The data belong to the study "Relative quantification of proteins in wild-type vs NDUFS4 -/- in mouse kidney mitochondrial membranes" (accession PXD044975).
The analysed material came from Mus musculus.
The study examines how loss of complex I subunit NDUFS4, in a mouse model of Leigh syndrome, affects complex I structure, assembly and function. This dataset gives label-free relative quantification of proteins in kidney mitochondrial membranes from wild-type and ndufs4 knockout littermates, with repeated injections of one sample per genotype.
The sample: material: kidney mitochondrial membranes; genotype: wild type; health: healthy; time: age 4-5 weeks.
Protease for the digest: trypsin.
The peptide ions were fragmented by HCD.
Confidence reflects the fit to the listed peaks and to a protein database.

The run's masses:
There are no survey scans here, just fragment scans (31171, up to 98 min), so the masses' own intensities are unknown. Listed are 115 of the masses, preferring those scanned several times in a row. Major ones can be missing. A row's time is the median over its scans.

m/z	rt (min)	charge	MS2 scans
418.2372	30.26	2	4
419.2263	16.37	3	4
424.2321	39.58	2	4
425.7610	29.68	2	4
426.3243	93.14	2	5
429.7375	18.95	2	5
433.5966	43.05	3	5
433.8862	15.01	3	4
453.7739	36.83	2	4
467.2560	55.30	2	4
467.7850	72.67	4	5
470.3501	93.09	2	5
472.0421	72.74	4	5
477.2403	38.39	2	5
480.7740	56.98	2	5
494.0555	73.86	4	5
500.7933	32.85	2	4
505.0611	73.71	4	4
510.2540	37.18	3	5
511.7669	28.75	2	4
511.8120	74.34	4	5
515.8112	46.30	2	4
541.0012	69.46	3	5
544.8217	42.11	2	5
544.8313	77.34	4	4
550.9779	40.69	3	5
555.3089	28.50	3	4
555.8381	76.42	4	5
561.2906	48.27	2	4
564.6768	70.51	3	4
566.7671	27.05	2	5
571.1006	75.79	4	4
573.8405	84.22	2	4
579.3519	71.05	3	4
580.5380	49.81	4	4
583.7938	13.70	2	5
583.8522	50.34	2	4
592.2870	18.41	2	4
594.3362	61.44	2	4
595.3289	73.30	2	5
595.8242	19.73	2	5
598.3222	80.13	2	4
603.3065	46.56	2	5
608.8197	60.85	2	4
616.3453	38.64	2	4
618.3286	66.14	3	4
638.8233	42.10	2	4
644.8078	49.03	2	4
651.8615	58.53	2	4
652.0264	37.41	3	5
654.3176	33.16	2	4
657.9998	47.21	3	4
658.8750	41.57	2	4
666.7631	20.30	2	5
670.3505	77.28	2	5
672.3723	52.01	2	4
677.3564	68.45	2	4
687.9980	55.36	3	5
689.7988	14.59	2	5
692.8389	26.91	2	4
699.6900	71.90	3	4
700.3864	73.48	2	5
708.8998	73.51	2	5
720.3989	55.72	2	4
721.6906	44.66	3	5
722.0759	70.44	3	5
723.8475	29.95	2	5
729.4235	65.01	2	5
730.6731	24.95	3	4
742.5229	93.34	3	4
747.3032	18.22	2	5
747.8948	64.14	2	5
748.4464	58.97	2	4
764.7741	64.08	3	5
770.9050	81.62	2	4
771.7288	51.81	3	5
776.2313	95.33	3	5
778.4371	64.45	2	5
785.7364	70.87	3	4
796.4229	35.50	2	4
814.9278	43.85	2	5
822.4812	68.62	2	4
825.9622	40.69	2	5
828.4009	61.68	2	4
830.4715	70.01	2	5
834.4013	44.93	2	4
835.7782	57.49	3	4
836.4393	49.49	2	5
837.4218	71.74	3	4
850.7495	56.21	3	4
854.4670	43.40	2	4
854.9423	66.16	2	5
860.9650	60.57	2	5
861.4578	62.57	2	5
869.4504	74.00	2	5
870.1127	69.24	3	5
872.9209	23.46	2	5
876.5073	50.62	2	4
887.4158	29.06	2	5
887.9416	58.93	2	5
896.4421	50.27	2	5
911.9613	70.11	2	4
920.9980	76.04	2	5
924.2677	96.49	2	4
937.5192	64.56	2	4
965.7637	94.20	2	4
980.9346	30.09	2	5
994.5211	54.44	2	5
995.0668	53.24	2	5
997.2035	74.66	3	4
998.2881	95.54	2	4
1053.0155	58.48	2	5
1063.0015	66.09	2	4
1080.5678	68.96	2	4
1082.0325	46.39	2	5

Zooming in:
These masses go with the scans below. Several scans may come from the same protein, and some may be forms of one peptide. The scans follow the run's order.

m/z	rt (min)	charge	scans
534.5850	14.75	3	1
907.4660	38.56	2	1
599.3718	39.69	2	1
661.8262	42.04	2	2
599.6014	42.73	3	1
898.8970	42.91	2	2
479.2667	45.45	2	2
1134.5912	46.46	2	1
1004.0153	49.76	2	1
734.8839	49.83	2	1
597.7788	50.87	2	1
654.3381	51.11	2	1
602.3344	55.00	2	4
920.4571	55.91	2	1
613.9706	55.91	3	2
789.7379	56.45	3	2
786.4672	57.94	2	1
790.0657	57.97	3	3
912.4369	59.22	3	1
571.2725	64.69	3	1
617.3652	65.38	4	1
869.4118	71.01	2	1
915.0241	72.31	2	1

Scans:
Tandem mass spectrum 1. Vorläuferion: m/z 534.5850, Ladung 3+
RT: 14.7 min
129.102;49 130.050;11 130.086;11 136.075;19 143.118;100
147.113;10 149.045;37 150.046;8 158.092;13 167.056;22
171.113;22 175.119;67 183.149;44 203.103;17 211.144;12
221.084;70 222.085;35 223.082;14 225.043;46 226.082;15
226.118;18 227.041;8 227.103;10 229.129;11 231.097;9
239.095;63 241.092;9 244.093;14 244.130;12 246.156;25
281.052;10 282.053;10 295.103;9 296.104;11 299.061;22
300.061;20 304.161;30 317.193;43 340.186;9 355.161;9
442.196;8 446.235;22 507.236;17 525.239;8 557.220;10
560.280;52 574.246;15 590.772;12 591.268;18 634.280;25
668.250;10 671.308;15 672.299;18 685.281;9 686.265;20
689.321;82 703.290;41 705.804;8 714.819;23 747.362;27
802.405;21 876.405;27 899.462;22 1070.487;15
Interpreted peaks:
y6: 689.321
y1: 175.119
y5: 560.280
y3: 317.193
b6: 703.290
b11-18^2: 634.280
y2: 246.156
y8: 899.462
y4: 446.235
y7: 802.405
b6-17: 686.265
y6-17: 672.299
b2-18: 226.118
y6-18: 671.308
b5: 574.246
y1-17: 158.092
b2: 244.130
y2-17: 229.129
b2-17: 227.103
b5-17: 557.220
internal-EPI: 340.186
b6-18: 685.281
b4-18: 442.196
b13-17^2: 705.804
Possible peptides:
1) DKSENEPIENEAAR [very high]
Source protein: Succinate--CoA ligase [GDP-forming] subunit beta, mitochondrial (Suclg2, Q9Z2I8)

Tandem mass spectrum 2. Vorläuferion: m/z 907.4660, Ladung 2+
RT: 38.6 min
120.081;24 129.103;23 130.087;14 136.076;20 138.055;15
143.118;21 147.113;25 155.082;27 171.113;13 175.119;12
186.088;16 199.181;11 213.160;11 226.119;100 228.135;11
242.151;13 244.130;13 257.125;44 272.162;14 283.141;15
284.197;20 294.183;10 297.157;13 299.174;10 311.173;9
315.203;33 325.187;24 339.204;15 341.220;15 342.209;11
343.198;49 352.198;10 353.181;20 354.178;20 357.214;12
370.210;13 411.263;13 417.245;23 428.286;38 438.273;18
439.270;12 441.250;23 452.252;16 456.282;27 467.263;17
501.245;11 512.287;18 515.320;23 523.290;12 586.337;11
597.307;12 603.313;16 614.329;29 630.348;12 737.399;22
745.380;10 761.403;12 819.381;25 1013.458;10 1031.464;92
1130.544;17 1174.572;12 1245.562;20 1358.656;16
Interpreted peaks:
b3-18: 226.119
y10: 1031.464
b4: 343.198
a5: 428.286
a4: 315.203
b5: 456.282
b2-18: 155.082
y8: 819.381
y1: 147.113
b4-18: 325.187
y1-18: 129.103
y4: 417.245
internal-AVL: 284.197
y12: 1245.562
b5-18: 438.273
y11: 1130.544
y13: 1358.656
y6: 603.313
internal-TAV: 272.162
y1-17: 130.087
b3: 244.130
y10-18: 1013.458
Possible peptides:
1) ATAVLLDVPDSEGEAQAK [very high]
Source protein: a variant or close relative of 3-hydroxyacyl-CoA dehydrogenase type-2 (Hsd17b10, O08756)

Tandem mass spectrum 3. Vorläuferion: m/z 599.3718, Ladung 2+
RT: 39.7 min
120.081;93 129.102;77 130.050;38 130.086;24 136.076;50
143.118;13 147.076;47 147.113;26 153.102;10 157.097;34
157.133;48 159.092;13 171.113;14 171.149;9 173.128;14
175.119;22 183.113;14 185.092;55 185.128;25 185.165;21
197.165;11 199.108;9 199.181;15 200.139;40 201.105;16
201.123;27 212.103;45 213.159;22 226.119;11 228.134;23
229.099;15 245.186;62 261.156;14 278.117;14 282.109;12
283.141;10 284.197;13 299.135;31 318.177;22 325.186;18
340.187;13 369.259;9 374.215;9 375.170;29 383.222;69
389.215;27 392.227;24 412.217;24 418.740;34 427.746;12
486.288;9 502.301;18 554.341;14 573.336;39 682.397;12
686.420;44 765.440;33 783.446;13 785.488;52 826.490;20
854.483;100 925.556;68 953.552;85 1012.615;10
Interpreted peaks:
b9: 854.483
b10: 953.552
b8-18^2: 383.222
a10: 925.556
y2: 245.186
b9-18^2: 418.740
b8-18: 765.440
b8^2: 392.227
a9: 826.490
b5: 554.341
b8: 783.446
internal-AVL: 284.197
b9^2: 427.746
b7: 682.397
b3: 369.259
Possible peptides:
1) RLVGQGATAVLL [very high]
Source protein: 3-hydroxyacyl-CoA dehydrogenase type-2 (Hsd17b10, O08756)

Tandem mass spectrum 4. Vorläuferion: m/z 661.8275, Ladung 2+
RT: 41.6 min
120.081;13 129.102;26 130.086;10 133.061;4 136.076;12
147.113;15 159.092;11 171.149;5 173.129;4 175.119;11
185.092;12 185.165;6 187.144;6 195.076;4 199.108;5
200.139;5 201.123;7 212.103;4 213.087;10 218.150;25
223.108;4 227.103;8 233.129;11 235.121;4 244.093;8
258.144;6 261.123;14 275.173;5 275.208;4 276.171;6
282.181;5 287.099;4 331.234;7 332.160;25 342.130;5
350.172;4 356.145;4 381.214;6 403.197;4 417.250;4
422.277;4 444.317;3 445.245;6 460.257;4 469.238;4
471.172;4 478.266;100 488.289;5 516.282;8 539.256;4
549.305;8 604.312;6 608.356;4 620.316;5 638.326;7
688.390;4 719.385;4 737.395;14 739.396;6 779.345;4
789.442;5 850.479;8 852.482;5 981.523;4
Interpreted peaks:
y1-18: 129.102
y1: 147.113
immonium F: 120.081
a2: 185.092
immonium W: 159.092
y1-17: 130.086
b2: 213.087
y9^2: 604.312
y5: 739.396
b3: 342.130
y6: 852.482
b4: 471.172
internal-PEE: 356.145
b2-18: 195.076
y2: 275.208
y3: 422.277
y4: 608.356
y7: 981.523
Possible peptides:
1) DPEEIMWFKK [very high]
Source protein: Peroxisomal acyl-coenzyme A oxidase 1 (Acox1, Q9R0H0)

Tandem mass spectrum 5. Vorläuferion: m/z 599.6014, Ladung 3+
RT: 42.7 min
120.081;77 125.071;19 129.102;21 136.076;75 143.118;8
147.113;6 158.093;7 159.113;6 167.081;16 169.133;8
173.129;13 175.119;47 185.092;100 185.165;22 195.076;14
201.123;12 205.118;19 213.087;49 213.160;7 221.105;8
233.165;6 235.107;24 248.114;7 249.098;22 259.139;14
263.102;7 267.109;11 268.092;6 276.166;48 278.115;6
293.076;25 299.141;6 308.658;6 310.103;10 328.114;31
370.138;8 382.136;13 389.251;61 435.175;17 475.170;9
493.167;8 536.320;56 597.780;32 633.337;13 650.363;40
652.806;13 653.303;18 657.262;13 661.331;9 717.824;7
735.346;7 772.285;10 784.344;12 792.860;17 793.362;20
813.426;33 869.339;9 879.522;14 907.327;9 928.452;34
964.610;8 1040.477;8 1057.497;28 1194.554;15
Interpreted peaks:
a2: 185.092
immonium F: 120.081
immonium Y: 136.076
y3: 389.251
y4: 536.320
b2: 213.087
y2: 276.166
y1: 175.119
y5: 650.363
y7: 928.452
y6: 813.426
y9^2: 597.780
b3: 328.114
y8: 1057.497
internal-DF-28: 235.107
internal-HE-18: 249.098
y12^2+i: 793.362
y10-17^2: 653.303
b7^2: 435.175
y12^2: 792.860
y9: 1194.554
y2-17: 259.139
b2-18: 195.076
y10-18^2: 652.806
internal-HED: 382.136
y5-17: 633.337
y12-17^2: 784.344
internal-HE: 267.109
b3-18: 310.103
b7: 869.339
y8-17: 1040.477
y11^2: 735.346
internal-DF: 263.102
y1-17: 158.093
internal-YN: 278.115
Possible peptides:
1) DPDFQHEDYNFLTR [very high]
Source protein: Peroxisomal acyl-coenzyme A oxidase 1 (Acox1, Q9R0H0)

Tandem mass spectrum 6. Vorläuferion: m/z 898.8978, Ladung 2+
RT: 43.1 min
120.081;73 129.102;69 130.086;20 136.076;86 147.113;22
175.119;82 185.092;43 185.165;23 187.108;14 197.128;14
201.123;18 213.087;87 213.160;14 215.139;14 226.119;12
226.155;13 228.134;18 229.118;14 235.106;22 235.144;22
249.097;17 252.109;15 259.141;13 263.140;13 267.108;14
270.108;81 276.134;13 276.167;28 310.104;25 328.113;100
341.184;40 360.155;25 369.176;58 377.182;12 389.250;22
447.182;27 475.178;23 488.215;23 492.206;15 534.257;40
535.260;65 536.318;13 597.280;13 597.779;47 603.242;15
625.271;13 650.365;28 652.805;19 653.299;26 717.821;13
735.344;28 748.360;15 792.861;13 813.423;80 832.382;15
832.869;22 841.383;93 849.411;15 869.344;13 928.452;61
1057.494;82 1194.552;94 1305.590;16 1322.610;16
Same neutral mass as scan 5, at another charge and at about the same time. Shared peaks include scan 5's y5, y6, y7, y8, y9, y9^2, y11^2 and y12^2.
Interpreted peaks:
b3: 328.113
y9: 1194.552
y13^2: 841.383
b2: 213.087
immonium Y: 136.076
y1: 175.119
y8: 1057.494
y6: 813.423
immonium F: 120.081
y7: 928.452
y9^2: 597.779
a2: 185.092
y11^2: 735.344
y2: 276.167
y5: 650.365
y10-17^2: 653.299
b3-18: 310.104
internal-PDF: 360.155
internal-PDFQ: 488.215
b4: 475.178
y13-17^2: 832.869
y3: 389.250
y10-18^2: 652.805
internal-HE-18: 249.097
y10-17: 1305.590
y10: 1322.610
b5: 603.242
y13-18^2: 832.382
internal-HE: 267.108
internal-LT-18: 197.128
internal-LT: 215.139
internal-PDFQH: 625.271
y4: 536.318
internal-FQ: 276.134
b7: 869.344
y2-17: 259.141
y12^2: 792.861
Possible peptides:
1) DPDFQHEDYNFLTR [very high]
Source protein: Peroxisomal acyl-coenzyme A oxidase 1 (Acox1, Q9R0H0)

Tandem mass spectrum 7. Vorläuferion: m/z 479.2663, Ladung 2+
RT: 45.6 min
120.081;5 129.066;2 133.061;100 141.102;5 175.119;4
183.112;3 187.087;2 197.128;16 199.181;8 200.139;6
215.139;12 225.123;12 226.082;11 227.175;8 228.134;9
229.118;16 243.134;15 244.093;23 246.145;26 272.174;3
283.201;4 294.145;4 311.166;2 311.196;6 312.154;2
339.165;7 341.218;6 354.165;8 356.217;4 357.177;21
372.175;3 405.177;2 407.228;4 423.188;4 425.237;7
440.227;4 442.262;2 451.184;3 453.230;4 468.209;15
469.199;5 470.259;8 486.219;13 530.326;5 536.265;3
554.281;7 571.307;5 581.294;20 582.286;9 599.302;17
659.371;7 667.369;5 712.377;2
Interpreted peaks:
y1: 133.061
y2: 246.145
internal-EN: 244.093
internal-IEN: 357.177
b5-18: 581.294
b5: 599.302
y2-17: 229.118
b2: 243.134
b4-18: 468.209
b4: 486.219
b2-18: 225.123
a2: 215.139
internal-EN-18: 226.082
y2-18: 228.134
internal-LI-28: 199.181
b3-18: 354.165
internal-LI: 227.175
precursor-18^2: 470.259
internal-IEN-18: 339.165
y3-18: 341.218
a5: 571.307
b3: 372.175
Possible peptides:
1) EIENLILN [very high]
Source protein: Peroxisomal acyl-coenzyme A oxidase 1 (Acox1, Q9R0H0)

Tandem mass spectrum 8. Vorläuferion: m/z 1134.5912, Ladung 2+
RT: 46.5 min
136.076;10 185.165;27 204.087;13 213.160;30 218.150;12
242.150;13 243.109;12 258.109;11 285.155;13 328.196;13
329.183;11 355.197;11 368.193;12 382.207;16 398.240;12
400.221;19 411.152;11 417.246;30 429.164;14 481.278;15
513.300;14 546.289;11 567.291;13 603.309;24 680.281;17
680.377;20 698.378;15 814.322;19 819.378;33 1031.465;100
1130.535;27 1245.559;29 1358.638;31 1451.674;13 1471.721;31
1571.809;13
Compared with scan 2, the neutral mass is about 454.25 Da heavier. The peaks in common include scan 2's y4, y6, y8, y10, y11, y12 and y13. Shifted by that mass: scan 2's b3 to 698.378 (b8 here).
Interpreted peaks:
y10: 1031.465
y8: 819.378
y13: 1358.638
y14: 1471.721
b2: 213.160
y4: 417.246
y12: 1245.559
y11: 1130.535
a2: 185.165
y6: 603.309
b8-18: 680.377
y4-17: 400.221
b8: 698.378
internal-PDSE: 429.164
y3-18: 328.196
internal-VGQ: 285.155
internal-GQG: 243.109
y2: 218.150
b4: 398.240
y3-17: 329.183
y5: 546.289
internal-GEA: 258.109
Possible peptides:
1) LVGQGATAVLLDVPDSEGEAQAK [very high]
Source protein: a variant or close relative of 3-hydroxyacyl-CoA dehydrogenase type-2 (Hsd17b10, O08756)

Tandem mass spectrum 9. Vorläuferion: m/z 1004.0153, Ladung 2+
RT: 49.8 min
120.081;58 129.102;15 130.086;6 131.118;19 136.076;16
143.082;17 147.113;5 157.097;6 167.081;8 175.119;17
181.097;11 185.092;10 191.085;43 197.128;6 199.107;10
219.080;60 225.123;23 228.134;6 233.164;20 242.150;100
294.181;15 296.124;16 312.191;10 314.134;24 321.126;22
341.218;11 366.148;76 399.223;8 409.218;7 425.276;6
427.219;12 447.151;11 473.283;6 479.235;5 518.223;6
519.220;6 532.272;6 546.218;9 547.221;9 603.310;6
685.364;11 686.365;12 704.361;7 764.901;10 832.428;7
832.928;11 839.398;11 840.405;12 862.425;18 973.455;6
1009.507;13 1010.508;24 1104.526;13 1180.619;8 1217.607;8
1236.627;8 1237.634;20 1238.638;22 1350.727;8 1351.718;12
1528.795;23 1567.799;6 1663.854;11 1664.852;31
Interpreted peaks:
b3: 366.148
b2: 219.080
immonium F: 120.081
a2: 191.085
y14: 1528.795
y8: 862.425
internal-IPT-18: 294.181
y1-18: 129.102
y10: 1104.526
internal-LLN: 341.218
internal-IPT: 312.191
y14^2: 764.901
y11: 1217.607
y6: 704.361
y9-17: 973.455
y4: 532.272
internal-IPTL: 425.276
y1-17: 130.086
y5: 603.310
b4: 479.235
y1: 147.113
Possible peptides:
1) SMFIPTLLNQGTTAQQEK [very high]
Source protein: Peroxisomal acyl-coenzyme A oxidase 1 (Acox1, Q9R0H0)

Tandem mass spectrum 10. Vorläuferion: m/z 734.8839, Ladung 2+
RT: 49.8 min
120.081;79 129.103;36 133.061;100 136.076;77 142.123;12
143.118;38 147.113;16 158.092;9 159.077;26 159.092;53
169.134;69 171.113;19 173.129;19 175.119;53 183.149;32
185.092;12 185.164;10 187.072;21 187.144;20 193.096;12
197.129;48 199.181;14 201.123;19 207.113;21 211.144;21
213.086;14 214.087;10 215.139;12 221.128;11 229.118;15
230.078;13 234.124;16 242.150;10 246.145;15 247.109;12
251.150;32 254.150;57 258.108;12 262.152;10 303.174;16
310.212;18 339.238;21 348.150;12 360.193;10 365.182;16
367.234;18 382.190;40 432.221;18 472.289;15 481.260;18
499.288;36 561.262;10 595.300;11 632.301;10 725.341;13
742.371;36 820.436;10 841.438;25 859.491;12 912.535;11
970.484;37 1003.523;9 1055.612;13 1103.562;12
Interpreted peaks:
y1: 133.061
immonium F: 120.081
internal-PVG: 254.150
b3: 382.190
b8: 970.484
y5: 499.288
b6: 742.371
b2: 251.150
b7: 841.438
b4: 481.260
internal-PVGL: 367.234
y2: 246.145
y2-17: 229.118
b6-17: 725.341
b5: 595.300
Possible peptides:
1) LHMVNFVEPVGLN [very high]
Source protein: Peroxisomal acyl-coenzyme A oxidase 1 (Acox1, Q9R0H0)

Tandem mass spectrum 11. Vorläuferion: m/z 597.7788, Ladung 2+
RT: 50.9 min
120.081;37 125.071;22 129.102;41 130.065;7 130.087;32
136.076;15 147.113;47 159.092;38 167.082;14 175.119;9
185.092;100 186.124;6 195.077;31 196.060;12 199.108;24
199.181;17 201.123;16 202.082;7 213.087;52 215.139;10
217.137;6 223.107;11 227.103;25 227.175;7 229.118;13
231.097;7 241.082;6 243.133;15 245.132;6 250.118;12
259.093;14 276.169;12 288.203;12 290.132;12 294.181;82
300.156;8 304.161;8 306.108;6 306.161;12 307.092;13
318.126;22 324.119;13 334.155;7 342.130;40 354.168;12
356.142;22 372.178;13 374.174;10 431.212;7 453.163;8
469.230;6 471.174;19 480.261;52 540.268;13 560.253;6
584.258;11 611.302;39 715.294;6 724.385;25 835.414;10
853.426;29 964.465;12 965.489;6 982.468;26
Against scan 4, this peptide measures about 128.10 Da lighter. Shared peaks include that scan's b2, b3, b4 and y1. Moved by the same mass: scan 4's y3 to 294.181 (y2 here), y4 to 480.261 (y3 here), y5 to 611.302 (y4 here), y6 to 724.385 (y5 here), y7 to 853.426 (y6 here).
Interpreted peaks:
a2: 185.092
y2: 294.181
y3: 480.261
b2: 213.087
y1: 147.113
y1-18: 129.102
b3: 342.130
y4: 611.302
immonium W: 159.092
immonium F: 120.081
y1-17: 130.087
b2-18: 195.077
y6: 853.426
y7: 982.468
y5: 724.385
internal-PE: 227.103
internal-PE-28: 199.108
internal-MW: 318.126
b4: 471.174
internal-EI: 243.133
internal-EE: 259.093
y8^2: 540.268
b3-18: 324.119
internal-EEI: 372.178
internal-EEI-18: 354.168
internal-WF-28: 306.161
internal-MW-28: 290.132
y2-18: 276.169
y7-18: 964.465
b5: 584.258
internal-EI-28: 215.139
internal-EIM: 374.174
y6-18: 835.414
b4-18: 453.163
internal-WF: 334.155
internal-IMW: 431.212
internal-EE-28: 231.097
internal-EE-18: 241.082
internal-PEEI: 469.230
b6: 715.294
internal-IM: 245.132
internal-EIMW: 560.253
internal-IM-28: 217.137
Possible peptides:
1) DPEEIMWFK [very high]
Source protein: Peroxisomal acyl-coenzyme A oxidase 1 (Acox1, Q9R0H0)

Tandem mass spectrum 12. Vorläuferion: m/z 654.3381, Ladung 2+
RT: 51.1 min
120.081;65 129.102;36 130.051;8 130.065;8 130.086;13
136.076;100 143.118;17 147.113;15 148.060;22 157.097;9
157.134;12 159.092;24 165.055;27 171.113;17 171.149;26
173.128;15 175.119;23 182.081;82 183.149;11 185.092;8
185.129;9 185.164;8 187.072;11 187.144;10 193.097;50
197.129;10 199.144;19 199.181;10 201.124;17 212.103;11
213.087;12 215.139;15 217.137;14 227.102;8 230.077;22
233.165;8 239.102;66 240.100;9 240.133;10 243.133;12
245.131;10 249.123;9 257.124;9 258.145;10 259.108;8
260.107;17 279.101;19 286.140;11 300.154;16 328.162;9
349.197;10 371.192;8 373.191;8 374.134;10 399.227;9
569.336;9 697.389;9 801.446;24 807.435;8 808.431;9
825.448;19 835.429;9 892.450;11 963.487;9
Interpreted peaks:
immonium Y: 136.076
y1: 182.081
y2: 239.102
a2: 171.149
b8: 825.448
b2: 199.144
internal-GEL: 300.154
internal-VGE: 286.140
internal-AQQ: 328.162
internal-VGEL: 399.227
b7: 697.389
internal-QMI: 373.191
internal-GELA: 371.192
b8-18: 807.435
Possible peptides:
1) VVGELAQQMIGY [very high]
Source protein: Succinate--CoA ligase [GDP-forming] subunit beta, mitochondrial (Suclg2, Q9Z2I8)

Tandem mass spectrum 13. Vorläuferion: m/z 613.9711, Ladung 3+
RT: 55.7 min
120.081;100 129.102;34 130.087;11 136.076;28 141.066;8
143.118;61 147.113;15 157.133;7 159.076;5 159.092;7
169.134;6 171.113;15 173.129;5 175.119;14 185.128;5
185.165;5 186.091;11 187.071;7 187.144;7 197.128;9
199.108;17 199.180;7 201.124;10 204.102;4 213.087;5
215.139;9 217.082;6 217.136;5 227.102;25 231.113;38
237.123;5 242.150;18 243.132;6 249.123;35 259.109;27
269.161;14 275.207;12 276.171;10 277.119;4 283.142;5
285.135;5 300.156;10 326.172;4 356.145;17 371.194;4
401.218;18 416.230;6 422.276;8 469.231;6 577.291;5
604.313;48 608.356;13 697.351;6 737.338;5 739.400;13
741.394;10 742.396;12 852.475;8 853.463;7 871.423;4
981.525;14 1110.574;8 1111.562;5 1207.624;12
Relative to scan 4, the neutral mass is about 517.25 Da heavier. Recurring here: that scan's y1, y2, y3, y4, y5, y6, y7 and y9^2.
Interpreted peaks:
immonium F: 120.081
y9^2: 604.313
a2: 249.123
y1-18: 129.102
b2-18: 259.109
internal-GIA: 242.150
internal-PEE: 356.145
y1: 147.113
y7: 981.525
y5: 739.400
y4: 608.356
y2: 275.207
y9: 1207.624
y1-17: 130.087
internal-IAD: 300.156
y6: 852.475
y3: 422.276
y8: 1110.574
immonium W: 159.092
y11^2: 697.351
internal-PEEI: 469.231
b2: 277.119
Possible peptides:
1) EFGIADPEEIMWFKK [very high]
Source protein: Peroxisomal acyl-coenzyme A oxidase 1 (Acox1, Q9R0H0)

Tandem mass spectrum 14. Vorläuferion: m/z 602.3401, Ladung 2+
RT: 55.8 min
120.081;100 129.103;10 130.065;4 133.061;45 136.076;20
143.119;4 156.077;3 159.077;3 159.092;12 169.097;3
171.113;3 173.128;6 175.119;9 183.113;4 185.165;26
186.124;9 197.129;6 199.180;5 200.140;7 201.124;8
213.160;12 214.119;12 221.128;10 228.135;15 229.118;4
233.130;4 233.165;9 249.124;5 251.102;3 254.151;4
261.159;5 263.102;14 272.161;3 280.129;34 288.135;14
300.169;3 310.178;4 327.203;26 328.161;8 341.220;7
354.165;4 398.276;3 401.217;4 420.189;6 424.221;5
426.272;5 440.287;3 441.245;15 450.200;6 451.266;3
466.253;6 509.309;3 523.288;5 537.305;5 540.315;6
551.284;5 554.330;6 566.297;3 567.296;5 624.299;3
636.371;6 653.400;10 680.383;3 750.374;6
Interpreted peaks:
immonium F: 120.081
y1: 133.061
y2: 280.129
a2: 185.165
b3: 327.203
internal-IN: 228.135
internal-INVN: 441.245
y2-17: 263.102
b2: 213.160
internal-NV: 214.119
internal-TF-28: 221.128
b6: 653.400
internal-NV-28: 186.124
internal-NVN: 328.161
internal-NLI: 341.220
internal-IN-28: 200.140
y4-18: 420.189
b6-17: 636.371
b5: 540.315
b4: 426.272
internal-TF: 249.124
b5-17: 523.288
y5: 551.284
internal-IG-28: 143.119
internal-IGT-18: 254.151
b3-17: 310.178
internal-IG: 171.113
internal-VNLI: 440.287
internal-GT: 159.077
internal-IGT: 272.161
a4: 398.276
Possible peptides:
1) VINVNLIGTFN [very high]
Source protein: 3-hydroxyacyl-CoA dehydrogenase type-2 (Hsd17b10, O08756)

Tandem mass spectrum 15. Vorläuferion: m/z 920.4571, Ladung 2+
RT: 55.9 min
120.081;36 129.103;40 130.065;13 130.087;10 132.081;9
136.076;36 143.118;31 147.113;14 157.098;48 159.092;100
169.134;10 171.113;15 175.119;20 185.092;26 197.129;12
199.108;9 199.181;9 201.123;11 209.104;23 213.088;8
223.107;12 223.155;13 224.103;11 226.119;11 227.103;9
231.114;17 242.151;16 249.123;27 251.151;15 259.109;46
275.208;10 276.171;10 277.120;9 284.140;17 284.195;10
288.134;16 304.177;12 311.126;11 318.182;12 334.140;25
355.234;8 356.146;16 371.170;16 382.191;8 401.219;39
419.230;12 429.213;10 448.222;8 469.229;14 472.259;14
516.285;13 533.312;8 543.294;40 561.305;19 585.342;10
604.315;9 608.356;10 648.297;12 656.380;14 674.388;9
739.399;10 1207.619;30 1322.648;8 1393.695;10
Same neutral mass as scan 13, at another charge and at about the same time. The peaks in common include scan 13's b2, y1, y2, y4, y5, y9 and y9^2.
Interpreted peaks:
immonium W: 159.092
b2-18: 259.109
y1-18: 129.103
immonium F: 120.081
y9: 1207.619
a2: 249.123
b3: 334.140
internal-GIA: 242.151
internal-PEE: 356.146
y1: 147.113
internal-PEEI: 469.229
internal-FGI: 318.182
y2: 275.208
y4: 608.356
y5: 739.399
y1-17: 130.087
b4-18: 429.213
y11: 1393.695
b2: 277.120
y9^2: 604.315
y10: 1322.648
Possible peptides:
1) EFGIADPEEIMWFKK [very high]
Source protein: Peroxisomal acyl-coenzyme A oxidase 1 (Acox1, Q9R0H0)

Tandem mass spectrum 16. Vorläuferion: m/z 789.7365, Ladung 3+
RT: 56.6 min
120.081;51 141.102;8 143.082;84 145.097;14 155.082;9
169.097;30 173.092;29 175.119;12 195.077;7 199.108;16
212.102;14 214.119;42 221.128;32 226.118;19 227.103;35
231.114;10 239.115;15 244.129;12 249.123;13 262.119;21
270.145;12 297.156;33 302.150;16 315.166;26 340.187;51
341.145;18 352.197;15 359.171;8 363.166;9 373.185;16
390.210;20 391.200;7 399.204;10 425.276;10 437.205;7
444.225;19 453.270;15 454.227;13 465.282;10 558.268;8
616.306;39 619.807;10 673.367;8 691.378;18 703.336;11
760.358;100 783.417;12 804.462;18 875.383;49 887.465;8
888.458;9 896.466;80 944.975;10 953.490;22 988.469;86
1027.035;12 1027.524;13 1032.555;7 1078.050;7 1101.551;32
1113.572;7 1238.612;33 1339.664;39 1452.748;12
Interpreted peaks:
y7: 760.358
y9: 988.469
b2: 143.082
y16^2: 896.466
internal-PEL: 340.187
immonium F: 120.081
y8: 875.383
b3: 214.119
y5: 616.306
y12: 1339.664
internal-PE: 227.103
y11: 1238.612
b4-18: 297.156
internal-TF-28: 221.128
y10: 1101.551
internal-AT: 173.092
b4: 315.166
y17^2: 953.490
internal-FN: 262.119
y3: 390.210
b5-18: 444.225
internal-AAT-18: 226.118
internal-NPE: 341.145
internal-PELITH: 691.378
internal-PE-28: 199.108
y3-17: 373.185
internal-ITH: 352.197
internal-PELI: 453.270
internal-TH: 239.115
internal-AT-28: 145.097
internal-NP: 212.102
internal-NPEL: 454.227
internal-TF: 249.123
y1: 175.119
y13: 1452.748
y14^2: 783.417
internal-AAT: 244.129
y6: 703.336
y11^2: 619.807
internal-TF-18: 231.114
internal-LITH: 465.282
y17-17^2: 944.975
internal-AT-18: 155.082
internal-TFN: 363.166
b6-18: 558.268
internal-FNP: 359.171
y16-18^2: 887.465
internal-AATF: 391.200
Possible peptides:
1) AAATFNPELITHILDGSPENTR [very high]
Source protein: Peroxisomal acyl-coenzyme A oxidase 1 (Acox1, Q9R0H0)

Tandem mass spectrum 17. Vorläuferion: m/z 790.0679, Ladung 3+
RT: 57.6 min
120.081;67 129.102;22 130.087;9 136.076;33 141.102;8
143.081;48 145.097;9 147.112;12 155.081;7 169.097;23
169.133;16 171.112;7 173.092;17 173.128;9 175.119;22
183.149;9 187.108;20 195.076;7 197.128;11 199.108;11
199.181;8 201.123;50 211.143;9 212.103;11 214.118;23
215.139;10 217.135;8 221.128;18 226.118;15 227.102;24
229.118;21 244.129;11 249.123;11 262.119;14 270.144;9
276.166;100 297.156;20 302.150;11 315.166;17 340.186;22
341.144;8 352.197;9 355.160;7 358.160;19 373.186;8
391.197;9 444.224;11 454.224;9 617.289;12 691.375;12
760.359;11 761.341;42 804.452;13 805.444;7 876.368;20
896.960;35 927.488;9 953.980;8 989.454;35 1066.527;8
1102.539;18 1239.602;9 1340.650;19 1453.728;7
Against scan 16, the neutral mass is about 0.99 Da heavier. The peaks in common include that scan's b2, b3, b4 and y1. Shifted by that mass: scan 16's y3 to 391.197, y5 to 617.289, y7 to 761.341, y8 to 876.368, y9 to 989.454.
Interpreted peaks:
y2: 276.166
immonium F: 120.081
internal-LD-28: 201.123
b2: 143.081
y7: 761.341
y16^2: 896.960
y9: 989.454
internal-PE: 227.102
b3: 214.118
y1: 175.119
internal-PEL: 340.186
internal-LD: 229.118
b4-18: 297.156
y8: 876.368
y12: 1340.650
y10: 1102.539
internal-TF-28: 221.128
b4: 315.166
internal-AT: 173.092
internal-AAT-18: 226.118
internal-FN: 262.119
y5: 617.289
internal-PELITH: 691.375
internal-TF: 249.123
internal-NP: 212.103
b5-18: 444.224
internal-AAT: 244.129
internal-IT-18: 197.128
internal-PE-28: 199.108
internal-IT: 215.139
y11: 1239.602
y3: 391.197
internal-AT-28: 145.097
internal-ITH: 352.197
y3-18: 373.186
y17^2: 953.980
internal-NPE: 341.144
y13: 1453.728
internal-AT-18: 155.081
Possible peptides:
1) AAATFNPELITHILDGSPEN(+0.98)TR [very high]
Source protein: Peroxisomal acyl-coenzyme A oxidase 1 (Acox1, Q9R0H0)

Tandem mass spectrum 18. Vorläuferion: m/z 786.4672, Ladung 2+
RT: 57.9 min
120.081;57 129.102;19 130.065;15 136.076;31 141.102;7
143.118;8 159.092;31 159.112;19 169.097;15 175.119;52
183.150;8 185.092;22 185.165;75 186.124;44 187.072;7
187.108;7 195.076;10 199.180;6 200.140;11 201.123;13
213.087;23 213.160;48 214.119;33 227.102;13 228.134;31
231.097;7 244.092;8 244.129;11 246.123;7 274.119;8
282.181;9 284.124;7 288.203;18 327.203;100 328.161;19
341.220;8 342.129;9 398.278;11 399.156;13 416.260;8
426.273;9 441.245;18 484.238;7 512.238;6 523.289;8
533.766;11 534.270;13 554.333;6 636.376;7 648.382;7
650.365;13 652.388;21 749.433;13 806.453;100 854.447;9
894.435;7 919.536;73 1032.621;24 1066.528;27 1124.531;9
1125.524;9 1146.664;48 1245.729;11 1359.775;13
Against scan 14, this peptide measures about 368.25 Da heavier. Shared peaks include that scan's b2, b3 and b4. Shifted by that mass: scan 14's y2 to 648.382 (y5 here), y5 to 919.536 (y8 here).
Interpreted peaks:
b3: 327.203
y7: 806.453
a2: 185.165
y8: 919.536
immonium F: 120.081
y1: 175.119
y10: 1146.664
b2: 213.160
internal-NV-28: 186.124
internal-NV: 214.119
internal-IN: 228.134
y9: 1032.621
internal-NVN: 328.161
y2: 288.203
internal-INVN: 441.245
y12: 1359.775
y6: 749.433
internal-IN-28: 200.140
y11: 1245.729
a4: 398.278
b4: 426.273
internal-NLI: 341.220
b5-17: 523.289
y5: 648.382
b6-17: 636.376
Possible peptides:
1) VINVNLIGTFNVIR [very high]
Source protein: 3-hydroxyacyl-CoA dehydrogenase type-2 (Hsd17b10, O08756)

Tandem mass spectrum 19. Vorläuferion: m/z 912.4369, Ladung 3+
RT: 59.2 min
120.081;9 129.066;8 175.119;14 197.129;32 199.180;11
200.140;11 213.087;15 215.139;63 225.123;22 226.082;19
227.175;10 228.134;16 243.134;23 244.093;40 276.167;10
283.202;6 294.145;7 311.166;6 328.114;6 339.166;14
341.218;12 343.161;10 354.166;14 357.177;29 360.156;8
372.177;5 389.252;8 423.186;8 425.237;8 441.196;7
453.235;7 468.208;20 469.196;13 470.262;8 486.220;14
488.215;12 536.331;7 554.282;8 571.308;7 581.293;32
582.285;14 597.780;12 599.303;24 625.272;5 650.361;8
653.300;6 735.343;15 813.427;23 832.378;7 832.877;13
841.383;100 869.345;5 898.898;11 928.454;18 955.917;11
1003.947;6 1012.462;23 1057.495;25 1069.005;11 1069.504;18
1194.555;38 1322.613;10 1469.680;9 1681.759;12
Compared with scan 5, the neutral mass is about 938.51 Da heavier. Recurring here: scan 5's y3, y5, y6, y7, y8, y9, y9^2 and y11^2.
Interpreted peaks:
y13^2: 841.383
a2: 215.139
internal-EN: 244.093
y9: 1194.555
b5-18: 581.293
internal-IEN: 357.177
y8: 1057.495
b5: 599.303
y6: 813.427
y16^2: 1012.462
b2: 243.134
b2-18: 225.123
b4-18: 468.208
internal-EN-18: 226.082
y17^2+i: 1069.504
y7: 928.454
internal-NL: 228.134
y11^2: 735.343
internal-DP: 213.087
internal-IEN-18: 339.166
y1: 175.119
b4: 486.220
b3-18: 354.166
b4-17: 469.196
y13-17^2: 832.877
internal-NLI: 341.218
y9^2: 597.780
y13: 1681.759
internal-PDFQ: 488.215
y14^2: 898.898
y15^2: 955.917
y17^2: 1069.005
internal-NL-28: 200.140
internal-LI-28: 199.180
internal-LND: 343.161
y10: 1322.613
internal-LI: 227.175
y2: 276.167
y11: 1469.680
immonium F: 120.081
internal-PDF: 360.156
y3: 389.252
y5: 650.361
internal-IENL: 470.262
y13-18^2: 832.378
a5: 571.308
y10-17^2: 653.300
y16-17^2: 1003.947
internal-DPD: 328.114
b3: 372.177
internal-PDFQH: 625.272
Possible peptides:
1) EIENLILNDPDFQHEDYNFLTR [very high]
Source protein: Peroxisomal acyl-coenzyme A oxidase 1 (Acox1, Q9R0H0)

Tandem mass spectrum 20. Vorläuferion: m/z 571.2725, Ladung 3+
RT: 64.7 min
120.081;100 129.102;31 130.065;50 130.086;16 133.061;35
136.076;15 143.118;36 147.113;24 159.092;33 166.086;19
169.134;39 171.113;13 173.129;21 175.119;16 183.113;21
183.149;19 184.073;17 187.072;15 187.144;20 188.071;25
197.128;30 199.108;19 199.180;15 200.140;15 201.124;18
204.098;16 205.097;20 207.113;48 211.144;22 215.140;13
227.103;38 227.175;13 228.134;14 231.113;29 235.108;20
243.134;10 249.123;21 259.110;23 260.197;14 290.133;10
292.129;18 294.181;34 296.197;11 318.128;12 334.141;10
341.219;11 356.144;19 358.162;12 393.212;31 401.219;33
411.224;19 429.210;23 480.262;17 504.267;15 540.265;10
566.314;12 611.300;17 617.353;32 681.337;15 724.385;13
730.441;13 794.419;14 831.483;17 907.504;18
Compared with scan 13, this peptide measures about 128.10 Da lighter. Recurring here: scan 13's y1. Shifted by that mass, divided by the ion's charge: scan 13's y3 to 294.181 (y2 here), y4 to 480.262 (y3 here), y5 to 611.300 (y4 here), y6 to 724.385 (y5 here), y9^2 to 540.265 (y8^2 here).
Interpreted peaks:
immonium F: 120.081
y2: 294.181
immonium W: 159.092
y1-18: 129.102
y1: 147.113
b2-18: 259.110
b4-18: 429.210
a2: 249.123
internal-PEE: 356.144
y4: 611.300
y3: 480.262
y1-17: 130.086
y5: 724.385
b3: 334.141
y8^2: 540.265
Possible peptides:
1) EFGIADPEEIMWFK [very high]
Source protein: Peroxisomal acyl-coenzyme A oxidase 1 (Acox1, Q9R0H0)

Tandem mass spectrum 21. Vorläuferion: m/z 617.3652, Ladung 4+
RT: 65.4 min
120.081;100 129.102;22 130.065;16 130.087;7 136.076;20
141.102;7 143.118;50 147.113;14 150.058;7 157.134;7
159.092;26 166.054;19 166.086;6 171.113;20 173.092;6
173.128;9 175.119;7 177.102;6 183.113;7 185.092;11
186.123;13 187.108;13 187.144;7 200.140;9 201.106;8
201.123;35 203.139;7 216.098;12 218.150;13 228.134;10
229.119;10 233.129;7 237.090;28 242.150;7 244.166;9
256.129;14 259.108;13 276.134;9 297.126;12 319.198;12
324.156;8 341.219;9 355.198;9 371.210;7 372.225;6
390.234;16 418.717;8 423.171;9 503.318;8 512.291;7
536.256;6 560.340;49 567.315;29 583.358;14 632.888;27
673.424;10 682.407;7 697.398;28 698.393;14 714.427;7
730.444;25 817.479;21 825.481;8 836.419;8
Interpreted peaks:
y6: 560.340
y2-17: 201.123
b7: 697.398
b13^2: 632.888
y8: 730.444
y1-18: 129.102
y9: 817.479
y4: 390.234
b3: 256.129
b12^2: 583.358
y1: 147.113
y2: 218.150
y4-17^2: 187.108
internal-TGG: 216.098
y3: 319.198
b2: 185.092
a3: 228.134
y7: 673.424
b4: 355.198
internal-GLVA: 341.219
y2-18: 200.140
y5: 503.318
internal-AAV: 242.150
y1-17: 130.087
y4-18: 372.225
Possible peptides:
1) (+42.01)-AAAVRSVKGLVAVVTGGASGLGLATAK [very high]
Source protein: a variant or close relative of 3-hydroxyacyl-CoA dehydrogenase type-2 (Hsd17b10, O08756)

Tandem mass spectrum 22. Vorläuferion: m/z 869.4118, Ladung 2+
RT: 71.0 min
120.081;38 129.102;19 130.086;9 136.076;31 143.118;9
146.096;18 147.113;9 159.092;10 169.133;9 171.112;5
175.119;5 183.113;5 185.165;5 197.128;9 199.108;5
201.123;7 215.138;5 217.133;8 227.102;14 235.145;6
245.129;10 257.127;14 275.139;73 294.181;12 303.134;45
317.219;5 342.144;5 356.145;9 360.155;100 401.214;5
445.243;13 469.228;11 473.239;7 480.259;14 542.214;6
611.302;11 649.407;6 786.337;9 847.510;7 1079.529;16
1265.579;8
Against scan 20, this peptide measures about 26.01 Da heavier. Shared peaks include scan 20's y1, y2, y3 and y4. Shifted by that mass: scan 20's b3 to 360.155.
Interpreted peaks:
b3: 360.155
a2: 275.139
b2: 303.134
immonium F: 120.081
y1-18: 129.102
y8: 1079.529
y3: 480.259
internal-PE: 227.102
a4: 445.243
y2: 294.181
y4: 611.302
internal-PEEI: 469.228
immonium W: 159.092
internal-PEE: 356.145
internal-GI-28: 143.118
y1: 147.113
y1-17: 130.086
y10: 1265.579
b4: 473.239
b3-18: 342.144
internal-PE-28: 199.108
internal-GI: 171.112
Possible peptides:
1) (+26.02)-EFGIADPEEIMWFK [high]
Source protein: Peroxisomal acyl-coenzyme A oxidase 1 (Acox1, Q9R0H0)

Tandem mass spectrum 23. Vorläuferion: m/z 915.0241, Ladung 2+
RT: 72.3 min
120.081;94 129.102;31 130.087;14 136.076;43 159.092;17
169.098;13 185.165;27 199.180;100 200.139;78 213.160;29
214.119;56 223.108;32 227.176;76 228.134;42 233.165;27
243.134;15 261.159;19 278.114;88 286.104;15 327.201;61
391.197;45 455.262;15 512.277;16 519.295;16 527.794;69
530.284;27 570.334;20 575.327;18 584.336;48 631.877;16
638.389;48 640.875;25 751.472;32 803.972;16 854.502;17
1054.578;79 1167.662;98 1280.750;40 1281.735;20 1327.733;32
Interpreted peaks:
a2: 199.180
b11: 1167.662
immonium F: 120.081
b10: 1054.578
internal-NI-28: 200.139
b2: 227.176
b10^2: 527.794
internal-LVN: 327.201
internal-VN: 214.119
b11^2: 584.336
internal-PKVEAI: 638.389
internal-NI: 228.134
b12: 1280.750
y2: 223.108
internal-LV: 213.160
internal-IF-28: 233.165
b5: 530.284
internal-LV-28: 185.165
b12^2: 640.875
internal-IF: 261.159
b11-18^2: 575.327
b8: 854.502
b15^2: 803.972
b5-18: 512.277
b12-18^2: 631.877
Possible peptides:
1) LLTSDPKVEAILVNIFG [high]
Source protein: Succinate--CoA ligase [GDP-forming] subunit beta, mitochondrial (Suclg2, Q9Z2I8)

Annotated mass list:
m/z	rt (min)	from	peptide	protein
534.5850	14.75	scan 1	DKSENEPIENEAAR	Suclg2
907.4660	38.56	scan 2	ATAVLLDVPDSEGEAQAK	a variant or close relative of Hsd17b10
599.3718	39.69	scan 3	RLVGQGATAVLL	Hsd17b10
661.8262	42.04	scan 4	DPEEIMWFKK	Acox1
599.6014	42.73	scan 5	DPDFQHEDYNFLTR	Acox1
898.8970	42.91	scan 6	DPDFQHEDYNFLTR	Acox1
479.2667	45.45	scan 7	EIENLILN	Acox1
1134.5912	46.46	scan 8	LVGQGATAVLLDVPDSEGEAQAK	a variant or close relative of Hsd17b10
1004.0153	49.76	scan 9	SMFIPTLLNQGTTAQQEK	Acox1
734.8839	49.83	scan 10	LHMVNFVEPVGLN	Acox1
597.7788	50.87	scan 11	DPEEIMWFK	Acox1
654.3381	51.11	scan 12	VVGELAQQMIGY	Suclg2
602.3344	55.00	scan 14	VINVNLIGTFN	Hsd17b10
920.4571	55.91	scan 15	EFGIADPEEIMWFKK	Acox1
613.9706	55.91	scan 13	EFGIADPEEIMWFKK	Acox1
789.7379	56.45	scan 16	AAATFNPELITHILDGSPENTR	Acox1
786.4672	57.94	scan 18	VINVNLIGTFNVIR	Hsd17b10
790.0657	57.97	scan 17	AAATFNPELITHILDGSPEN(+0.98)TR	Acox1
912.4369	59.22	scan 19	EIENLILNDPDFQHEDYNFLTR	Acox1
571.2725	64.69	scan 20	EFGIADPEEIMWFK	Acox1
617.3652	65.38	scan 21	(+42.01)-AAAVRSVKGLVAVVTGGASGLGLATAK	a variant or close relative of Hsd17b10
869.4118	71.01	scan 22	(+26.02)-EFGIADPEEIMWFK	Acox1
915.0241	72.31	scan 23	LLTSDPKVEAILVNIFG	Suclg2

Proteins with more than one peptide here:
- Scans 1, 12 and 23: 3 peptides of Succinate--CoA ligase [GDP-forming] subunit beta, mitochondrial (Suclg2, Q9Z2I8). These scans cover residues 113-124, 279-292 and 349-365 of its 433 residues.
- Scans 2, 3, 8, 14, 18 and 21: 6 peptides of 3-hydroxyacyl-CoA dehydrogenase type-2 (Hsd17b10, O08756) or of its close relatives.
- Scans 4, 5, 6, 7, 9, 10, 11, 13, 15, 16, 17, 19, 20 and 22: 10 peptides of Peroxisomal acyl-coenzyme A oxidase 1 (Acox1, Q9R0H0). These scans cover residues 10-31, 35-56, 76-103 and 105-122 of its 661 residues.